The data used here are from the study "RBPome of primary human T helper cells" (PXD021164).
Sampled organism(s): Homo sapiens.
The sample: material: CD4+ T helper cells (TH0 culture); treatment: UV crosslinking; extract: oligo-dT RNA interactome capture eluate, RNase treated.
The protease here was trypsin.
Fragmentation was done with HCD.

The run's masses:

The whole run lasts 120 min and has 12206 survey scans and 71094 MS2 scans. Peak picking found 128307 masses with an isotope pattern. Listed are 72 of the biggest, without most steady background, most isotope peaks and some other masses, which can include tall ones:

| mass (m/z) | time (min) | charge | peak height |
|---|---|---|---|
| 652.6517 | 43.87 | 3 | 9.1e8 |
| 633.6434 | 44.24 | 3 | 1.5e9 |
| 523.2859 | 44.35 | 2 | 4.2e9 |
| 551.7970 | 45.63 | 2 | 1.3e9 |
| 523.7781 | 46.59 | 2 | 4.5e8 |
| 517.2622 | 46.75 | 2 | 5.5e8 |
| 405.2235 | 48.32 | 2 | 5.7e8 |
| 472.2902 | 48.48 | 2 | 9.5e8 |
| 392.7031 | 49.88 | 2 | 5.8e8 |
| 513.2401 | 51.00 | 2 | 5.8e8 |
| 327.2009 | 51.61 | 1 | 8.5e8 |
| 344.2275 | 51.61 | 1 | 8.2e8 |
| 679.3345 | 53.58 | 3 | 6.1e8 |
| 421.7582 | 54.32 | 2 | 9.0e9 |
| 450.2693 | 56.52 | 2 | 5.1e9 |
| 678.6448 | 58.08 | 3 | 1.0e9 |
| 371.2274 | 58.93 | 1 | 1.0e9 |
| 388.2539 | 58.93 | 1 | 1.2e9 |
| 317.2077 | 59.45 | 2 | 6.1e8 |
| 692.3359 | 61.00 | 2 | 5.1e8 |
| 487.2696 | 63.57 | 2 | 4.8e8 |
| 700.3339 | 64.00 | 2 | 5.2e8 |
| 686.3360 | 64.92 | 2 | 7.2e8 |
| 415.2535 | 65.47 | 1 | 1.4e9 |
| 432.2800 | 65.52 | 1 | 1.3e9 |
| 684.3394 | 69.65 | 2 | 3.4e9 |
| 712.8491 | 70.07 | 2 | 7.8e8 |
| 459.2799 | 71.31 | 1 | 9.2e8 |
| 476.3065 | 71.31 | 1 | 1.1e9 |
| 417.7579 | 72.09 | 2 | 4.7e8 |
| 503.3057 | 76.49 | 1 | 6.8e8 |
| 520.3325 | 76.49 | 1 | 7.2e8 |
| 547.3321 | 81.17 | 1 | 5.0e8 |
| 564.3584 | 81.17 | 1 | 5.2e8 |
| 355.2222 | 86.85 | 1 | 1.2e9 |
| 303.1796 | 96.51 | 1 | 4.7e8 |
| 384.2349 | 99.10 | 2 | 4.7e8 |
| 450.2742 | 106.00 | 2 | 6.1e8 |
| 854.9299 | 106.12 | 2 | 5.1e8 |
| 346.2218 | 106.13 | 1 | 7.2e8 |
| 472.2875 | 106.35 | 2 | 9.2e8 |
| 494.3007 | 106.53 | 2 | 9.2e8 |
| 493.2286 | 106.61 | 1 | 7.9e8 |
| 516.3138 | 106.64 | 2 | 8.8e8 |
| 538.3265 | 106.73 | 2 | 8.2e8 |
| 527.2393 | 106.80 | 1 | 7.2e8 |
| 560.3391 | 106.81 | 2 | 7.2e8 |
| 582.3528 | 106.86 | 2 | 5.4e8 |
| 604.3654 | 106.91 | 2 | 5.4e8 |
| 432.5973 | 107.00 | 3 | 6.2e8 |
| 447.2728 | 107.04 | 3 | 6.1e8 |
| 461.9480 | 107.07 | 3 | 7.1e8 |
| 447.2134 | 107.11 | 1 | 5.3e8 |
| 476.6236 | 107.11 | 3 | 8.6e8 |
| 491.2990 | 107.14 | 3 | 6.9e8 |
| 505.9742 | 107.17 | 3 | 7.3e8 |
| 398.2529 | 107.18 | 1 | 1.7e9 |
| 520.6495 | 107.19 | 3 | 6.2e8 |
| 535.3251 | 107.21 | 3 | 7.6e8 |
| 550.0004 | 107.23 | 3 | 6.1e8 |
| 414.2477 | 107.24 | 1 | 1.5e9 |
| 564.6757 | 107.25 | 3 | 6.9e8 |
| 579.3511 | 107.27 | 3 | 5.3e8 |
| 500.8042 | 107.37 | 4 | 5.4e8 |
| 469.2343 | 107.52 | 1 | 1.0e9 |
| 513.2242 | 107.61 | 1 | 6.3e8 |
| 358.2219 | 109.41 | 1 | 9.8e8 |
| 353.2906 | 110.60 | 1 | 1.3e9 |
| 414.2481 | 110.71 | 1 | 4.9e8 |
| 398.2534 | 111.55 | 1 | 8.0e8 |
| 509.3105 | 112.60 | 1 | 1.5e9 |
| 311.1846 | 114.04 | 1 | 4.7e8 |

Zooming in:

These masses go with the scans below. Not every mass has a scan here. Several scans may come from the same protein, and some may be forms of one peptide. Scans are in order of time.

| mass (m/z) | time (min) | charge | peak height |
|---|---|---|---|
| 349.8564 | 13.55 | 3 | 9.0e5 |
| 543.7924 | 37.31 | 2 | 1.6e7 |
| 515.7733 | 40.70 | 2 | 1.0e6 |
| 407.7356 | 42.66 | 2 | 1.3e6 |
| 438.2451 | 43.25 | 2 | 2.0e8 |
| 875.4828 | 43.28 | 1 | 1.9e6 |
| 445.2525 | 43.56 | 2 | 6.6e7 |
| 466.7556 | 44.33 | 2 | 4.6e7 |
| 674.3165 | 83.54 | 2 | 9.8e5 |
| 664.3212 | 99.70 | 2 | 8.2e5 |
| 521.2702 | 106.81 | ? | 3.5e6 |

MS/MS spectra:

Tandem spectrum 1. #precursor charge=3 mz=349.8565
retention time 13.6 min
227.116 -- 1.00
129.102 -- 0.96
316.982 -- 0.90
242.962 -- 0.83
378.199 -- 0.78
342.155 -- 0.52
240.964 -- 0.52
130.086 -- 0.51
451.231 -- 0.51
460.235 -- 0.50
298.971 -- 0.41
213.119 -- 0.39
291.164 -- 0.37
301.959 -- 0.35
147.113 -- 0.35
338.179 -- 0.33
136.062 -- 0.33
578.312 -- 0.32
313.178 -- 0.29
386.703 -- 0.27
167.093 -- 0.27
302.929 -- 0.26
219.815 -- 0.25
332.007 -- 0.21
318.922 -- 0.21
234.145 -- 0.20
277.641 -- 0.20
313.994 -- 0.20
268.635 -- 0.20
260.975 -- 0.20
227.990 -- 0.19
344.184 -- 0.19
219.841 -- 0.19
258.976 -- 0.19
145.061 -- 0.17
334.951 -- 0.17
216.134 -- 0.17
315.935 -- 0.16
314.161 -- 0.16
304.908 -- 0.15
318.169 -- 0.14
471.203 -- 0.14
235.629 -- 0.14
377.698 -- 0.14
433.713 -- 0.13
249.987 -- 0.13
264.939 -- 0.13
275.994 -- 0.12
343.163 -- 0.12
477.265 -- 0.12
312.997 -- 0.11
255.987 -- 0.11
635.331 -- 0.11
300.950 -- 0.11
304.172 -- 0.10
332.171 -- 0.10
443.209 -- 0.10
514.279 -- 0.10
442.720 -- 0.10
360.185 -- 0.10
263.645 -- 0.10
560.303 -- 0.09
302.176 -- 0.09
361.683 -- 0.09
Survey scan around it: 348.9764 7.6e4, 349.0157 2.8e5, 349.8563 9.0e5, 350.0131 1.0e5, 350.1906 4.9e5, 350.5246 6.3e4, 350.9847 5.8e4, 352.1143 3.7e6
Candidates:
1) KFH(cam)TVSGSK, medium, 75%
Matched peaks:
227.116 -- 1.00 (b3-NH3++)
129.102 -- 0.96 (y1-H2O)
316.982 -- 0.90 (none)
242.962 -- 0.83 (none)
378.199 -- 0.78 (y4)
342.155 -- 0.52 (none)
240.964 -- 0.52 (none)
130.086 -- 0.51 (y1-NH3)
451.231 -- 0.51 (b8++)
460.235 -- 0.50 (y8++)
298.971 -- 0.41 (none)
213.119 -- 0.39 (none)
291.164 -- 0.37 (y3)
301.959 -- 0.35 (none)
147.113 -- 0.35 (y1)
338.179 -- 0.33 (none)
136.062 -- 0.33 (none)
578.312 -- 0.32 (y6)
313.178 -- 0.29 (none)
386.703 -- 0.27 (y7++)
167.093 -- 0.27 (none)
302.929 -- 0.26 (none)
219.815 -- 0.25 (none)
332.007 -- 0.21 (none)
318.922 -- 0.21 (none)
234.145 -- 0.20 (y2)
277.641 -- 0.20 (b4-NH3++)
313.994 -- 0.20 (none)
268.635 -- 0.20 (none)
260.975 -- 0.20 (none)
227.990 -- 0.19 (none)
344.184 -- 0.19 (parent-NH3+++)
219.841 -- 0.19 (none)
258.976 -- 0.19 (none)
145.061 -- 0.17 (none)
334.951 -- 0.17 (none)
216.134 -- 0.17 (y2-H2O)
315.935 -- 0.16 (none)
314.161 -- 0.16 (none)
304.908 -- 0.15 (none)
318.169 -- 0.14 (none)
471.203 -- 0.14 (none)
235.629 -- 0.14 (b3++)
377.698 -- 0.14 (y7-H2O++)
433.713 -- 0.13 (none)
249.987 -- 0.13 (none)
264.939 -- 0.13 (none)
275.994 -- 0.12 (none)
343.163 -- 0.12 (none)
477.265 -- 0.12 (y5)
312.997 -- 0.11 (none)
255.987 -- 0.11 (none)
635.331 -- 0.11 (none)
300.950 -- 0.11 (none)
304.172 -- 0.10 (none)
332.171 -- 0.10 (none)
443.209 -- 0.10 (none)
514.279 -- 0.10 (none)
442.720 -- 0.10 (b8-NH3++)
360.185 -- 0.10 (y4-H2O)
263.645 -- 0.10 (none)
560.303 -- 0.09 (y6-H2O)
302.176 -- 0.09 (none)
361.683 -- 0.09 (none)

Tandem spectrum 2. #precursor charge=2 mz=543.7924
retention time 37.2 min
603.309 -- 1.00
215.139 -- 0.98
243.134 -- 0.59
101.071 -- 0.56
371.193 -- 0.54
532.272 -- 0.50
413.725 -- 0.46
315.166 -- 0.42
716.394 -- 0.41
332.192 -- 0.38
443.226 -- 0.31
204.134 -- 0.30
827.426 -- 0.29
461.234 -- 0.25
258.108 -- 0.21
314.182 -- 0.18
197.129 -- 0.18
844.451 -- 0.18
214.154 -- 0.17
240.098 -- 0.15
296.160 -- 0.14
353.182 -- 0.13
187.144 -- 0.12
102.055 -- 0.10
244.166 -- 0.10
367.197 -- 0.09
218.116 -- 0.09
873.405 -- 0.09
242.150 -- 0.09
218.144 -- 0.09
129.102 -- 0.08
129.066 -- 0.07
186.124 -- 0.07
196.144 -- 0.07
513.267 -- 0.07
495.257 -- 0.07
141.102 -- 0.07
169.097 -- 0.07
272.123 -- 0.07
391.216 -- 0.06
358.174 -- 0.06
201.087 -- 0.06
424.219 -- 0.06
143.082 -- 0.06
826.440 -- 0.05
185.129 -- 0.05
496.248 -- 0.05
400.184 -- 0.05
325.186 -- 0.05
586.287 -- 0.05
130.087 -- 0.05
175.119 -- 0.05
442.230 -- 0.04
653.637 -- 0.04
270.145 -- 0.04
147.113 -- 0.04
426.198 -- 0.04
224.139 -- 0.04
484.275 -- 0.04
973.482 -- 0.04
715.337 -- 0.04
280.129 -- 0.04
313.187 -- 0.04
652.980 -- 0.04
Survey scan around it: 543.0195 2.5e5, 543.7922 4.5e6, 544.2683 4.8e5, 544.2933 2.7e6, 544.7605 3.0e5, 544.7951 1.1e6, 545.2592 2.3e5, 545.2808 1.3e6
Candidates:
1) LEQIAAEQK(cam), very low, 30%
Matched peaks:
603.309 -- 1.00 (y5)
215.139 -- 0.98 (a2)
243.134 -- 0.59 (b2)
101.071 -- 0.56 (imm Q)
371.193 -- 0.54 (b3)
532.272 -- 0.50 (y4)
413.725 -- 0.46 (y7-H2O++)
315.166 -- 0.42 (y2-NH3)
716.394 -- 0.41 (y6)
332.192 -- 0.38 (y2)
443.226 -- 0.31 (y3-H2O)
204.134 -- 0.30 (y1)
827.426 -- 0.29 (y7-NH3)
461.234 -- 0.25 (y3)
258.108 -- 0.21 (internal EQ)
314.182 -- 0.18 (y2-H2O)
197.129 -- 0.18 (none)
844.451 -- 0.18 (y7)
214.154 -- 0.17 (internal QI-CO)
240.098 -- 0.15 (internal EQ-H2O)
296.160 -- 0.14 (none)
353.182 -- 0.13 (b3-H2O)
187.144 -- 0.12 (none)
102.055 -- 0.10 (imm E)
244.166 -- 0.10 (none)
367.197 -- 0.09 (none)
218.116 -- 0.09 (none)
873.405 -- 0.09 (none)
242.150 -- 0.09 (internal QI)
218.144 -- 0.09 (none)
129.102 -- 0.08 (none)
129.066 -- 0.07 (none)
186.124 -- 0.07 (y1-H2O)
196.144 -- 0.07 (none)
513.267 -- 0.07 (none)
495.257 -- 0.07 (none)
141.102 -- 0.07 (none)
169.097 -- 0.07 (none)
272.123 -- 0.07 (internal AAE)
391.216 -- 0.06 (none)
358.174 -- 0.06 (none)
201.087 -- 0.06 (internal AE)
424.219 -- 0.06 (none)
143.082 -- 0.06 (internal AA)
826.440 -- 0.05 (y7-H2O)
185.129 -- 0.05 (internal IA)
496.248 -- 0.05 (none)
400.184 -- 0.05 (internal AAEQ)
325.186 -- 0.05 (none)
586.287 -- 0.05 (y5-NH3)
130.087 -- 0.05 (none)
175.119 -- 0.05 (none)
442.230 -- 0.04 (internal EQIA)
653.637 -- 0.04 (none)
270.145 -- 0.04 (none)
147.113 -- 0.04 (none)
426.198 -- 0.04 (none)
224.139 -- 0.04 (none)
484.275 -- 0.04 (b4)
973.482 -- 0.04 (none)
715.337 -- 0.04 (none)
280.129 -- 0.04 (none)
313.187 -- 0.04 (internal QIA)
652.980 -- 0.04 (none)

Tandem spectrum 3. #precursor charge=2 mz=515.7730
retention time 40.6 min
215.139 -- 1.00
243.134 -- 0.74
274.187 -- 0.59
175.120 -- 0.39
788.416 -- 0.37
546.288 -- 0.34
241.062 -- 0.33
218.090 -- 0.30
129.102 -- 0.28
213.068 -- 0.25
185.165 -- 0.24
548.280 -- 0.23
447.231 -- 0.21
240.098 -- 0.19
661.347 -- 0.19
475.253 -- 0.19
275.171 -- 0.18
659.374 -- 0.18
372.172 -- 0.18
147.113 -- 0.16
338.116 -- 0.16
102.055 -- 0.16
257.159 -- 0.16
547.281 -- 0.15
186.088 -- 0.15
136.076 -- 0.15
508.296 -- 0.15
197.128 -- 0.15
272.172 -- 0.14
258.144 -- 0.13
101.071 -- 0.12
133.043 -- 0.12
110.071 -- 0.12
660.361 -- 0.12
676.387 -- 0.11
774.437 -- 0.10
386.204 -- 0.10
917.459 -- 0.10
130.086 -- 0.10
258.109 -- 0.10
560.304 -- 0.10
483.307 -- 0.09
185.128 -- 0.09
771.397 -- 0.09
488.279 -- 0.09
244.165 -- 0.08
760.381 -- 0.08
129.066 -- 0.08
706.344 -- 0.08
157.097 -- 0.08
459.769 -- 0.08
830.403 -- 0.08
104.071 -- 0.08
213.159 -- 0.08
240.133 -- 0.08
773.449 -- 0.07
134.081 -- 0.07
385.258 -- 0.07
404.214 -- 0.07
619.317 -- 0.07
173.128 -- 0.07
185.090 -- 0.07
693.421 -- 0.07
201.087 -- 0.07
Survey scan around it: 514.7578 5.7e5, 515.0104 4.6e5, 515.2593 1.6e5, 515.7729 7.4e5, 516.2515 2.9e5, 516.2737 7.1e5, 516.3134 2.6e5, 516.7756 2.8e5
Candidates:
1) LEQ(deam)IAAEQK, high, 99%
Matched peaks:
215.139 -- 1.00 (a2)
243.134 -- 0.74 (b2)
274.187 -- 0.59 (none)
175.120 -- 0.39 (none)
788.416 -- 0.37 (y7)
546.288 -- 0.34 (y5)
241.062 -- 0.33 (none)
218.090 -- 0.30 (none)
129.102 -- 0.28 (y1-H2O)
213.068 -- 0.25 (none)
185.165 -- 0.24 (none)
548.280 -- 0.23 (none)
447.231 -- 0.21 (none)
240.098 -- 0.19 (none)
661.347 -- 0.19 (none)
475.253 -- 0.19 (y4)
275.171 -- 0.18 (y2)
659.374 -- 0.18 (y6)
372.172 -- 0.18 (none)
147.113 -- 0.16 (y1)
338.116 -- 0.16 (none)
102.055 -- 0.16 (imm E)
257.159 -- 0.16 (y2-H2O)
547.281 -- 0.15 (none)
186.088 -- 0.15 (none)
136.076 -- 0.15 (none)
508.296 -- 0.15 (none)
197.128 -- 0.15 (none)
272.172 -- 0.14 (none)
258.144 -- 0.13 (y2-NH3)
101.071 -- 0.12 (imm Q)
133.043 -- 0.12 (none)
110.071 -- 0.12 (none)
660.361 -- 0.12 (none)
676.387 -- 0.11 (none)
774.437 -- 0.10 (none)
386.204 -- 0.10 (y3-H2O)
917.459 -- 0.10 (y8)
130.086 -- 0.10 (y1-NH3)
258.109 -- 0.10 (none)
560.304 -- 0.10 (none)
483.307 -- 0.09 (none)
185.128 -- 0.09 (none)
771.397 -- 0.09 (y7-NH3)
488.279 -- 0.09 (none)
244.165 -- 0.08 (none)
760.381 -- 0.08 (none)
129.066 -- 0.08 (none)
706.344 -- 0.08 (none)
157.097 -- 0.08 (none)
459.769 -- 0.08 (none)
830.403 -- 0.08 (none)
104.071 -- 0.08 (none)
213.159 -- 0.08 (none)
240.133 -- 0.08 (none)
773.449 -- 0.07 (none)
134.081 -- 0.07 (none)
385.258 -- 0.07 (none)
404.214 -- 0.07 (y3)
619.317 -- 0.07 (none)
173.128 -- 0.07 (none)
185.090 -- 0.07 (none)
693.421 -- 0.07 (none)
201.087 -- 0.07 (none)

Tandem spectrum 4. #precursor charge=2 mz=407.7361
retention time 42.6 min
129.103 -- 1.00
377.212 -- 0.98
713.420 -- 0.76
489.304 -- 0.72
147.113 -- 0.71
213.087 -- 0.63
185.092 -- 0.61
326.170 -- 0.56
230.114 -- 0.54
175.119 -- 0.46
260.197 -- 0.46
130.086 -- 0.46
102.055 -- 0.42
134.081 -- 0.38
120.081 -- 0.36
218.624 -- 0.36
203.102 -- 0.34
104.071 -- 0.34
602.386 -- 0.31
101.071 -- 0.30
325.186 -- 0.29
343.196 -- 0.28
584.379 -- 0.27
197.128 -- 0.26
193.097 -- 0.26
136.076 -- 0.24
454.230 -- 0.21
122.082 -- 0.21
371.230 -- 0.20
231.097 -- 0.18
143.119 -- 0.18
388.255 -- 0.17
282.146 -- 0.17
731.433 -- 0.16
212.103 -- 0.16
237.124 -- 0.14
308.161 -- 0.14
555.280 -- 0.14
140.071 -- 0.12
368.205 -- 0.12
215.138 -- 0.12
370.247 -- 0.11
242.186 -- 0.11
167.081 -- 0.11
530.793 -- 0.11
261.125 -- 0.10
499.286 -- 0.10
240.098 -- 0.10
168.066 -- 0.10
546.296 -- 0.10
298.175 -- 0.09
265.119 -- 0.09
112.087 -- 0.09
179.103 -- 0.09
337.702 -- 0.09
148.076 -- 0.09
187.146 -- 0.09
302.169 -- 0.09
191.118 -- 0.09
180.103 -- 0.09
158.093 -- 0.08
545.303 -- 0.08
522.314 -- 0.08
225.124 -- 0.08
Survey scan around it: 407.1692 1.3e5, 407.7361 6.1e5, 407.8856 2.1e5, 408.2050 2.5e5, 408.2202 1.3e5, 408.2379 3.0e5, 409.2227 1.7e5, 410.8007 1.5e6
Candidates:
1) T(-h2o)ELTQIK, low, 55%
2) TE(-h2o)LTQIK, very low, 35%
Matched peaks, assuming the first:
129.103 -- 1.00 (y1-H2O)
377.212 -- 0.98 (none)
713.420 -- 0.76 (y6-H2O)
489.304 -- 0.72 (y4)
147.113 -- 0.71 (y1)
213.087 -- 0.63 (b2)
185.092 -- 0.61 (a2)
326.170 -- 0.56 (b3)
230.114 -- 0.54 (none)
175.119 -- 0.46 (none)
260.197 -- 0.46 (y2)
130.086 -- 0.46 (y1-NH3)
102.055 -- 0.42 (imm E)
134.081 -- 0.38 (none)
120.081 -- 0.36 (none)
218.624 -- 0.36 (none)
203.102 -- 0.34 (none)
104.071 -- 0.34 (none)
602.386 -- 0.31 (y5)
101.071 -- 0.30 (imm Q)
325.186 -- 0.29 (internal LTQ-H2O)
343.196 -- 0.28 (internal LTQ)
584.379 -- 0.27 (y5-H2O)
197.128 -- 0.26 (none)
193.097 -- 0.26 (none)
136.076 -- 0.24 (none)
454.230 -- 0.21 (none)
122.082 -- 0.21 (none)
371.230 -- 0.20 (y3-NH3)
231.097 -- 0.18 (none)
143.119 -- 0.18 (none)
388.255 -- 0.17 (y3)
282.146 -- 0.17 (none)
731.433 -- 0.16 (y6)
212.103 -- 0.16 (none)
237.124 -- 0.14 (none)
308.161 -- 0.14 (b3-H2O)
555.280 -- 0.14 (b5)
140.071 -- 0.12 (none)
368.205 -- 0.12 (none)
215.138 -- 0.12 (none)
370.247 -- 0.11 (y3-H2O)
242.186 -- 0.11 (y2-H2O)
167.081 -- 0.11 (none)
530.793 -- 0.11 (none)
261.125 -- 0.10 (none)
499.286 -- 0.10 (none)
240.098 -- 0.10 (none)
168.066 -- 0.10 (none)
546.296 -- 0.10 (none)
298.175 -- 0.09 (a3)
265.119 -- 0.09 (none)
112.087 -- 0.09 (none)
179.103 -- 0.09 (none)
337.702 -- 0.09 (none)
148.076 -- 0.09 (none)
187.146 -- 0.09 (none)
302.169 -- 0.09 (none)
191.118 -- 0.09 (none)
180.103 -- 0.09 (none)
158.093 -- 0.08 (none)
545.303 -- 0.08 (none)
522.314 -- 0.08 (none)
225.124 -- 0.08 (none)

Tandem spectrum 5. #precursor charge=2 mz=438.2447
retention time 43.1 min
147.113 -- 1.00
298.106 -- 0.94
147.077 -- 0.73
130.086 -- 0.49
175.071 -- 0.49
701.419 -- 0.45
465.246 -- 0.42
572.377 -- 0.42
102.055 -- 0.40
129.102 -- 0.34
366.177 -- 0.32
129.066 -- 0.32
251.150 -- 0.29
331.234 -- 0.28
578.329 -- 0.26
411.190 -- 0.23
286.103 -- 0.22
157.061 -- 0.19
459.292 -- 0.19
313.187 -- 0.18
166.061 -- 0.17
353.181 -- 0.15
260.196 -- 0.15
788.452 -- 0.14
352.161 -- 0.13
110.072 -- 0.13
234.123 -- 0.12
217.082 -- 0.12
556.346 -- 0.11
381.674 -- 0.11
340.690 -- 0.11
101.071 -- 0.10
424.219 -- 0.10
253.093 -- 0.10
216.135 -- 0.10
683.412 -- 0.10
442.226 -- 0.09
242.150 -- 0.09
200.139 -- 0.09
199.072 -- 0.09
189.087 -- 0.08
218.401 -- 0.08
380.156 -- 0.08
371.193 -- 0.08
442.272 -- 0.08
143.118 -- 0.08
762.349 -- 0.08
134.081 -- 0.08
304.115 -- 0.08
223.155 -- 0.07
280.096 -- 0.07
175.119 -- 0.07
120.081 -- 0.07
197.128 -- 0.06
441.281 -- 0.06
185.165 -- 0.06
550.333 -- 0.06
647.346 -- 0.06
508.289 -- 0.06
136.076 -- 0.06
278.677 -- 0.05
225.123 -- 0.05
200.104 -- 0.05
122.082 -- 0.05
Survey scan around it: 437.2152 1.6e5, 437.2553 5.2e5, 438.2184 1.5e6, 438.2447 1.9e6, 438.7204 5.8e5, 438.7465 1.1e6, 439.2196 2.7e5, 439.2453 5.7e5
Candidates:
1) SSELQAIK, high, 99%
Matched peaks:
147.113 -- 1.00 (y1)
298.106 -- 0.94 (none)
147.077 -- 0.73 (a2)
130.086 -- 0.49 (y1-NH3)
175.071 -- 0.49 (b2)
701.419 -- 0.45 (y6)
465.246 -- 0.42 (none)
572.377 -- 0.42 (y5)
102.055 -- 0.40 (imm E)
129.102 -- 0.34 (y1-H2O)
366.177 -- 0.32 (none)
129.066 -- 0.32 (none)
251.150 -- 0.29 (none)
331.234 -- 0.28 (y3)
578.329 -- 0.26 (none)
411.190 -- 0.23 (none)
286.103 -- 0.22 (b3-H2O)
157.061 -- 0.19 (b2-H2O)
459.292 -- 0.19 (y4)
313.187 -- 0.18 (internal LQA)
166.061 -- 0.17 (none)
353.181 -- 0.15 (internal ELQ-H2O)
260.196 -- 0.15 (y2)
788.452 -- 0.14 (y7)
352.161 -- 0.13 (none)
110.072 -- 0.13 (none)
234.123 -- 0.12 (none)
217.082 -- 0.12 (internal SE)
556.346 -- 0.11 (none)
381.674 -- 0.11 (none)
340.690 -- 0.11 (none)
101.071 -- 0.10 (imm Q)
424.219 -- 0.10 (none)
253.093 -- 0.10 (none)
216.135 -- 0.10 (none)
683.412 -- 0.10 (y6-H2O)
442.226 -- 0.09 (internal ELQA)
242.150 -- 0.09 (internal LQ)
200.139 -- 0.09 (none)
199.072 -- 0.09 (internal SE-H2O)
189.087 -- 0.08 (internal SE-CO)
218.401 -- 0.08 (none)
380.156 -- 0.08 (none)
371.193 -- 0.08 (internal ELQ)
442.272 -- 0.08 (none)
143.118 -- 0.08 (none)
762.349 -- 0.08 (none)
134.081 -- 0.08 (none)
304.115 -- 0.08 (b3)
223.155 -- 0.07 (none)
280.096 -- 0.07 (none)
175.119 -- 0.07 (none)
120.081 -- 0.07 (none)
197.128 -- 0.06 (none)
441.281 -- 0.06 (y4-H2O)
185.165 -- 0.06 (none)
550.333 -- 0.06 (none)
647.346 -- 0.06 (none)
508.289 -- 0.06 (none)
136.076 -- 0.06 (none)
278.677 -- 0.05 (none)
225.123 -- 0.05 (none)
200.104 -- 0.05 (internal QA)
122.082 -- 0.05 (none)

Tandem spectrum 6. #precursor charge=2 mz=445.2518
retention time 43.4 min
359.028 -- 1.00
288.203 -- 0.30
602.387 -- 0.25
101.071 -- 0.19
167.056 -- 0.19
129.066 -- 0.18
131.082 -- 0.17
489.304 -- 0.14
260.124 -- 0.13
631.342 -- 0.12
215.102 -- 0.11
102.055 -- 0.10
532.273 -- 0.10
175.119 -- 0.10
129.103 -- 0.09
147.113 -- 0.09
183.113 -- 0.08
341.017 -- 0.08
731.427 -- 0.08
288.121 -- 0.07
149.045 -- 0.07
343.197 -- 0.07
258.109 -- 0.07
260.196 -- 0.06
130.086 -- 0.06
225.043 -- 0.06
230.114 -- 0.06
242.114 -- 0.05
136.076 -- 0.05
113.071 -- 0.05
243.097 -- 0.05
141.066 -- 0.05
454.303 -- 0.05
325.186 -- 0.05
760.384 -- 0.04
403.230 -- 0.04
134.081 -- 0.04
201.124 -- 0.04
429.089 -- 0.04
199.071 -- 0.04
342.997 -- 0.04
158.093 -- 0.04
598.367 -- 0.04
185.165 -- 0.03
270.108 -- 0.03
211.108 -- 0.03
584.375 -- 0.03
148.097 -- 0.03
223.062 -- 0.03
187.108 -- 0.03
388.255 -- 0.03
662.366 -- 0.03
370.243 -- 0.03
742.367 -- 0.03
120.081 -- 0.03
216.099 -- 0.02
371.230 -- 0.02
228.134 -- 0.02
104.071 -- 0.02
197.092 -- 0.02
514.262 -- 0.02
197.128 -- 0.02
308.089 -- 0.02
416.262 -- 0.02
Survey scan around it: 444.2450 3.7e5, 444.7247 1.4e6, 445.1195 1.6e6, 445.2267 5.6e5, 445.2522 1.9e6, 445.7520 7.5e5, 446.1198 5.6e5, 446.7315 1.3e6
Candidates:
1) (cam)-TELTQIK, medium, 80%
2) TE(cam)LTQIK, very low, 5%
Matched peaks, assuming the first:
359.028 -- 1.00 (none)
288.203 -- 0.30 (none)
602.387 -- 0.25 (y5)
101.071 -- 0.19 (imm Q)
167.056 -- 0.19 (none)
129.066 -- 0.18 (none)
131.082 -- 0.17 (a1)
489.304 -- 0.14 (y4)
260.124 -- 0.13 (a2)
631.342 -- 0.12 (none)
215.102 -- 0.11 (none)
102.055 -- 0.10 (imm E)
532.273 -- 0.10 (none)
175.119 -- 0.10 (none)
129.103 -- 0.09 (y1-H2O)
147.113 -- 0.09 (y1)
183.113 -- 0.08 (none)
341.017 -- 0.08 (none)
731.427 -- 0.08 (y6)
288.121 -- 0.07 (b2)
149.045 -- 0.07 (none)
343.197 -- 0.07 (internal LTQ)
258.109 -- 0.07 (none)
260.196 -- 0.06 (y2)
130.086 -- 0.06 (y1-NH3)
225.043 -- 0.06 (none)
230.114 -- 0.06 (none)
242.114 -- 0.05 (none)
136.076 -- 0.05 (none)
113.071 -- 0.05 (none)
243.097 -- 0.05 (none)
141.066 -- 0.05 (none)
454.303 -- 0.05 (none)
325.186 -- 0.05 (internal LTQ-H2O)
760.384 -- 0.04 (none)
403.230 -- 0.04 (none)
134.081 -- 0.04 (none)
201.124 -- 0.04 (none)
429.089 -- 0.04 (none)
199.071 -- 0.04 (none)
342.997 -- 0.04 (none)
158.093 -- 0.04 (none)
598.367 -- 0.04 (none)
185.165 -- 0.03 (none)
270.108 -- 0.03 (b2-H2O)
211.108 -- 0.03 (none)
584.375 -- 0.03 (y5-H2O)
148.097 -- 0.03 (none)
223.062 -- 0.03 (none)
187.108 -- 0.03 (none)
388.255 -- 0.03 (y3)
662.366 -- 0.03 (none)
370.243 -- 0.03 (y3-H2O)
742.367 -- 0.03 (none)
120.081 -- 0.03 (none)
216.099 -- 0.02 (none)
371.230 -- 0.02 (y3-NH3)
228.134 -- 0.02 (none)
104.071 -- 0.02 (none)
197.092 -- 0.02 (none)
514.262 -- 0.02 (none)
197.128 -- 0.02 (none)
308.089 -- 0.02 (none)
416.262 -- 0.02 (none)

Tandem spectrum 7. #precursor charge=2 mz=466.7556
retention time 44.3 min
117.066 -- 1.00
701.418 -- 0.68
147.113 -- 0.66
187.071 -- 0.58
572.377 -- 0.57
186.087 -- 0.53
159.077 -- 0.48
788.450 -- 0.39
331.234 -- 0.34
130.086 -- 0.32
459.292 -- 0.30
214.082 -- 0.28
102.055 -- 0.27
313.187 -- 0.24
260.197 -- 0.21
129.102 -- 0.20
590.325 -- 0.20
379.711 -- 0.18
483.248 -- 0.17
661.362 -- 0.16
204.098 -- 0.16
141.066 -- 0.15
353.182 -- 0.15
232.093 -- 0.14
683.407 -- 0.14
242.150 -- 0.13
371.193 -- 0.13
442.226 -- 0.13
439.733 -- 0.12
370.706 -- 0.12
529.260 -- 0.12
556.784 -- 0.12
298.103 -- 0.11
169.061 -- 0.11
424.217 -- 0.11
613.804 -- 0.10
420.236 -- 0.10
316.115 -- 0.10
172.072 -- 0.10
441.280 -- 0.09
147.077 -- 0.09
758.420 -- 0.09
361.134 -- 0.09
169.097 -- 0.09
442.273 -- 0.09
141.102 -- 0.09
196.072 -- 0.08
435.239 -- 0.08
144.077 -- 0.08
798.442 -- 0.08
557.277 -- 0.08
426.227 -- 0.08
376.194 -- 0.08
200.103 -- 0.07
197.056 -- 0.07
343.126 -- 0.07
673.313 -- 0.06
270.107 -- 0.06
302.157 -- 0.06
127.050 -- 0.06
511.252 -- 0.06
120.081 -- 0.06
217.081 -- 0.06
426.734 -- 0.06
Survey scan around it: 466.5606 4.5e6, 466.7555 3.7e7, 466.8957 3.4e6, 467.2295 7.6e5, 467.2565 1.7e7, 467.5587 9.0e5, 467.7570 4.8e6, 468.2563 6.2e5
Relative to scan 5, the neutral mass is about 57.02 Da heavier. Shared peaks include scan 5's y1, y2, y3, y4, y5, y6 and y7. Moved by the same mass: scan 5's b2 to 232.093, b3 to 361.134.
Candidates:
1) (cam)-SSELQAIK, medium, 80%
Matched peaks:
117.066 -- 1.00 (a1)
701.418 -- 0.68 (y6)
147.113 -- 0.66 (y1)
187.071 -- 0.58 (none)
572.377 -- 0.57 (y5)
186.087 -- 0.53 (none)
159.077 -- 0.48 (none)
788.450 -- 0.39 (y7)
331.234 -- 0.34 (y3)
130.086 -- 0.32 (y1-NH3)
459.292 -- 0.30 (y4)
214.082 -- 0.28 (b2-H2O)
102.055 -- 0.27 (imm E)
313.187 -- 0.24 (internal LQA)
260.197 -- 0.21 (y2)
129.102 -- 0.20 (y1-H2O)
590.325 -- 0.20 (none)
379.711 -- 0.18 (none)
483.248 -- 0.17 (none)
661.362 -- 0.16 (none)
204.098 -- 0.16 (a2)
141.066 -- 0.15 (none)
353.182 -- 0.15 (internal ELQ-H2O)
232.093 -- 0.14 (b2)
683.407 -- 0.14 (y6-H2O)
242.150 -- 0.13 (internal LQ)
371.193 -- 0.13 (internal ELQ)
442.226 -- 0.13 (internal ELQA)
439.733 -- 0.12 (none)
370.706 -- 0.12 (none)
529.260 -- 0.12 (none)
556.784 -- 0.12 (none)
298.103 -- 0.11 (none)
169.061 -- 0.11 (none)
424.217 -- 0.11 (none)
613.804 -- 0.10 (none)
420.236 -- 0.10 (none)
316.115 -- 0.10 (none)
172.072 -- 0.10 (none)
441.280 -- 0.09 (y4-H2O)
147.077 -- 0.09 (none)
758.420 -- 0.09 (none)
361.134 -- 0.09 (b3)
169.097 -- 0.09 (none)
442.273 -- 0.09 (none)
141.102 -- 0.09 (none)
196.072 -- 0.08 (none)
435.239 -- 0.08 (none)
144.077 -- 0.08 (none)
798.442 -- 0.08 (none)
557.277 -- 0.08 (none)
426.227 -- 0.08 (none)
376.194 -- 0.08 (none)
200.103 -- 0.07 (internal QA)
197.056 -- 0.07 (none)
343.126 -- 0.07 (b3-H2O)
673.313 -- 0.06 (b6)
270.107 -- 0.06 (none)
302.157 -- 0.06 (none)
127.050 -- 0.06 (none)
511.252 -- 0.06 (none)
120.081 -- 0.06 (none)
217.081 -- 0.06 (internal SE)
426.734 -- 0.06 (none)

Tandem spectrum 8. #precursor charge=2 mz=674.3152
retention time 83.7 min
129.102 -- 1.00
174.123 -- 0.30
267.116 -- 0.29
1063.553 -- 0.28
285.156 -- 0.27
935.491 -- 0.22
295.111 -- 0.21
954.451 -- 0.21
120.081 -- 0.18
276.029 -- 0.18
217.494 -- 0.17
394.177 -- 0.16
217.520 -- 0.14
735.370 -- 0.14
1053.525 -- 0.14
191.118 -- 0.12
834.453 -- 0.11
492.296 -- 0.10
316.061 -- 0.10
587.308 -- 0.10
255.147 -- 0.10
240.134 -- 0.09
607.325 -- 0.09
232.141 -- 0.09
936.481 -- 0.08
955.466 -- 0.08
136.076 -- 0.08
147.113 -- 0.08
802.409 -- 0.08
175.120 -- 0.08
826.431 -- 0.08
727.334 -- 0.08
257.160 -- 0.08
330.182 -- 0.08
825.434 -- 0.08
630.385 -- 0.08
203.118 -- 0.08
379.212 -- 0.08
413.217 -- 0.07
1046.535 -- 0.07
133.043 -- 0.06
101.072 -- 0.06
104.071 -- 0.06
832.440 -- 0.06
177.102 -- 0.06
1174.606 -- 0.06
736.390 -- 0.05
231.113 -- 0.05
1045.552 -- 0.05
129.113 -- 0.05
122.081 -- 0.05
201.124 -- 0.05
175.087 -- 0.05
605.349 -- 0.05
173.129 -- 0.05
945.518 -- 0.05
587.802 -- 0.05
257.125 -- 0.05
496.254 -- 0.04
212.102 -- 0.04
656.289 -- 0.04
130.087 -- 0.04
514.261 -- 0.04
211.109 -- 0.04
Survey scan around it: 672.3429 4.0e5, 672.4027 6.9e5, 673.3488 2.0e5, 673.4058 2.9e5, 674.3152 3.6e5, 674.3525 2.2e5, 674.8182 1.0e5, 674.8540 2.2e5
Candidates:
1) M(ox)FVGGLSW(kyn)DTSK, very low, 35%
Matched peaks:
129.102 -- 1.00 (y1-H2O)
174.123 -- 0.30 (none)
267.116 -- 0.29 (a2)
1063.553 -- 0.28 (none)
285.156 -- 0.27 (none)
935.491 -- 0.22 (none)
295.111 -- 0.21 (b2)
954.451 -- 0.21 (y9)
120.081 -- 0.18 (imm F)
276.029 -- 0.18 (none)
217.494 -- 0.17 (none)
394.177 -- 0.16 (b3)
217.520 -- 0.14 (none)
735.370 -- 0.14 (none)
1053.525 -- 0.14 (y10)
191.118 -- 0.12 (none)
834.453 -- 0.11 (none)
492.296 -- 0.10 (none)
316.061 -- 0.10 (none)
587.308 -- 0.10 (none)
255.147 -- 0.10 (none)
240.134 -- 0.09 (none)
607.325 -- 0.09 (none)
232.141 -- 0.09 (none)
936.481 -- 0.08 (none)
955.466 -- 0.08 (none)
136.076 -- 0.08 (none)
147.113 -- 0.08 (y1)
802.409 -- 0.08 (none)
175.120 -- 0.08 (none)
826.431 -- 0.08 (none)
727.334 -- 0.08 (y6)
257.160 -- 0.08 (none)
330.182 -- 0.08 (b3-CH4SO)
825.434 -- 0.08 (none)
630.385 -- 0.08 (none)
203.118 -- 0.08 (none)
379.212 -- 0.08 (none)
413.217 -- 0.07 (none)
1046.535 -- 0.07 (none)
133.043 -- 0.06 (none)
101.072 -- 0.06 (none)
104.071 -- 0.06 (none)
832.440 -- 0.06 (none)
177.102 -- 0.06 (none)
1174.606 -- 0.06 (none)
736.390 -- 0.05 (none)
231.113 -- 0.05 (b2-CH4SO)
1045.552 -- 0.05 (none)
129.113 -- 0.05 (none)
122.081 -- 0.05 (none)
201.124 -- 0.05 (none)
175.087 -- 0.05 (none)
605.349 -- 0.05 (none)
173.129 -- 0.05 (none)
945.518 -- 0.05 (none)
587.802 -- 0.05 (none)
257.125 -- 0.05 (none)
496.254 -- 0.04 (none)
212.102 -- 0.04 (none)
656.289 -- 0.04 (none)
130.087 -- 0.04 (y1-NH3)
514.261 -- 0.04 (none)
211.109 -- 0.04 (none)

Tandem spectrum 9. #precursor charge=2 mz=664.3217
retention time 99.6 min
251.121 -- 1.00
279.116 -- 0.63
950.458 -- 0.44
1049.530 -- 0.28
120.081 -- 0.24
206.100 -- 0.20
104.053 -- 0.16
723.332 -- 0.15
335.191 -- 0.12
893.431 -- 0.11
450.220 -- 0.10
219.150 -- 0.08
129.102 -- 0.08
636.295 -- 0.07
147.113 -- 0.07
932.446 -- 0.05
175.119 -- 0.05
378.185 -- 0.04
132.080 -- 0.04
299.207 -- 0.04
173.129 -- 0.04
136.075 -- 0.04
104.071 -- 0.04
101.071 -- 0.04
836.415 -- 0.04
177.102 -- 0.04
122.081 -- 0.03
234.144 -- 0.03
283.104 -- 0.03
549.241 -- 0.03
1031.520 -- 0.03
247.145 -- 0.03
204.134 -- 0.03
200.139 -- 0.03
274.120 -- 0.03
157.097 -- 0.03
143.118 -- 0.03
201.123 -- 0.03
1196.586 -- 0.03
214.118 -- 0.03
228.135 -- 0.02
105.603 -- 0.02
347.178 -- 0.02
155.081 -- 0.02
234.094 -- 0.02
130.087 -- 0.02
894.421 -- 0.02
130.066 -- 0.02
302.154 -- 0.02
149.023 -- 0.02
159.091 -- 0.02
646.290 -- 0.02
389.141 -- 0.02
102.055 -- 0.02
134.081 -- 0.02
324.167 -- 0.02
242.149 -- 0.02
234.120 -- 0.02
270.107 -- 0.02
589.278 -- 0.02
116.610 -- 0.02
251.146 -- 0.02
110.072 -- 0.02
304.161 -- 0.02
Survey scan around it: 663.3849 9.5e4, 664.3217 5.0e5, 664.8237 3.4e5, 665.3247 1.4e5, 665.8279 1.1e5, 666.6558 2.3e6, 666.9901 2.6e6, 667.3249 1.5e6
Candidates:
1) MFVGGLSWDTSK, high, 99%
Matched peaks:
251.121 -- 1.00 (a2)
279.116 -- 0.63 (b2)
950.458 -- 0.44 (y9)
1049.530 -- 0.28 (y10)
120.081 -- 0.24 (imm F)
206.100 -- 0.20 (none)
104.053 -- 0.16 (imm M)
723.332 -- 0.15 (y6)
335.191 -- 0.12 (y3)
893.431 -- 0.11 (y8)
450.220 -- 0.10 (y4)
219.150 -- 0.08 (internal FV-CO)
129.102 -- 0.08 (y1-H2O)
636.295 -- 0.07 (y5)
147.113 -- 0.07 (y1)
932.446 -- 0.05 (y9-H2O)
175.119 -- 0.05 (none)
378.185 -- 0.04 (b3)
132.080 -- 0.04 (none)
299.207 -- 0.04 (none)
173.129 -- 0.04 (internal LS-CO)
136.075 -- 0.04 (none)
104.071 -- 0.04 (none)
101.071 -- 0.04 (none)
836.415 -- 0.04 (y7)
177.102 -- 0.04 (none)
122.081 -- 0.03 (none)
234.144 -- 0.03 (y2)
283.104 -- 0.03 (none)
549.241 -- 0.03 (none)
1031.520 -- 0.03 (y10-H2O)
247.145 -- 0.03 (internal FV)
204.134 -- 0.03 (none)
200.139 -- 0.03 (none)
274.120 -- 0.03 (internal SW)
157.097 -- 0.03 (internal VG)
143.118 -- 0.03 (none)
201.123 -- 0.03 (internal LS)
1196.586 -- 0.03 (y11)
214.118 -- 0.03 (internal VGG)
228.135 -- 0.02 (internal GGL)
105.603 -- 0.02 (none)
347.178 -- 0.02 (none)
155.081 -- 0.02 (none)
234.094 -- 0.02 (none)
130.087 -- 0.02 (y1-NH3)
894.421 -- 0.02 (none)
130.066 -- 0.02 (none)
302.154 -- 0.02 (none)
149.023 -- 0.02 (none)
159.091 -- 0.02 (imm W)
646.290 -- 0.02 (none)
389.141 -- 0.02 (none)
102.055 -- 0.02 (none)
134.081 -- 0.02 (none)
324.167 -- 0.02 (none)
242.149 -- 0.02 (none)
234.120 -- 0.02 (none)
270.107 -- 0.02 (none)
589.278 -- 0.02 (none)
116.610 -- 0.02 (none)
251.146 -- 0.02 (none)
110.072 -- 0.02 (none)
304.161 -- 0.02 (none)

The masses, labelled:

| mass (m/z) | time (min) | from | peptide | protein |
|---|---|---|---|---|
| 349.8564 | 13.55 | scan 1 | KFH(cam)TVSGSK (uncertain) | HNRNPAB, if the peptide is right |
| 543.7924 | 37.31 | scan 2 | LEQIAAEQK(cam) (only a guess) | RALY, if the peptide is right |
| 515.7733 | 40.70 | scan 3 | LEQ(deam)IAAEQK | RALY |
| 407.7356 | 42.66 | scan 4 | T(-h2o)ELTQIK (site uncertain) | RALY |
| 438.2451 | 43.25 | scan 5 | SSELQAIK | RALY |
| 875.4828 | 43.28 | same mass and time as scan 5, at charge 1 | SSELQAIK | RALY |
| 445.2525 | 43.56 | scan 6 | (cam)-TELTQIK (site uncertain) | RALY |
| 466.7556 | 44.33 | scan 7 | (cam)-SSELQAIK (uncertain) | RALY, if the peptide is right |
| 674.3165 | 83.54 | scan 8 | M(ox)FVGGLSW(kyn)DTSK (only a guess) | HNRNPAB, if the peptide is right |
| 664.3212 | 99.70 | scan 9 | MFVGGLSWDTSK | HNRNPAB |
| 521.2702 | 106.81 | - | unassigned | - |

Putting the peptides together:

- Scans 3, 4, 5 and 6: 3 peptides of RNA-binding protein Raly (RALY, Q9UKM9). These scans cover residues 184-198 and 208-216 of its 306 residues. Scans 2 and 7 may belong here too.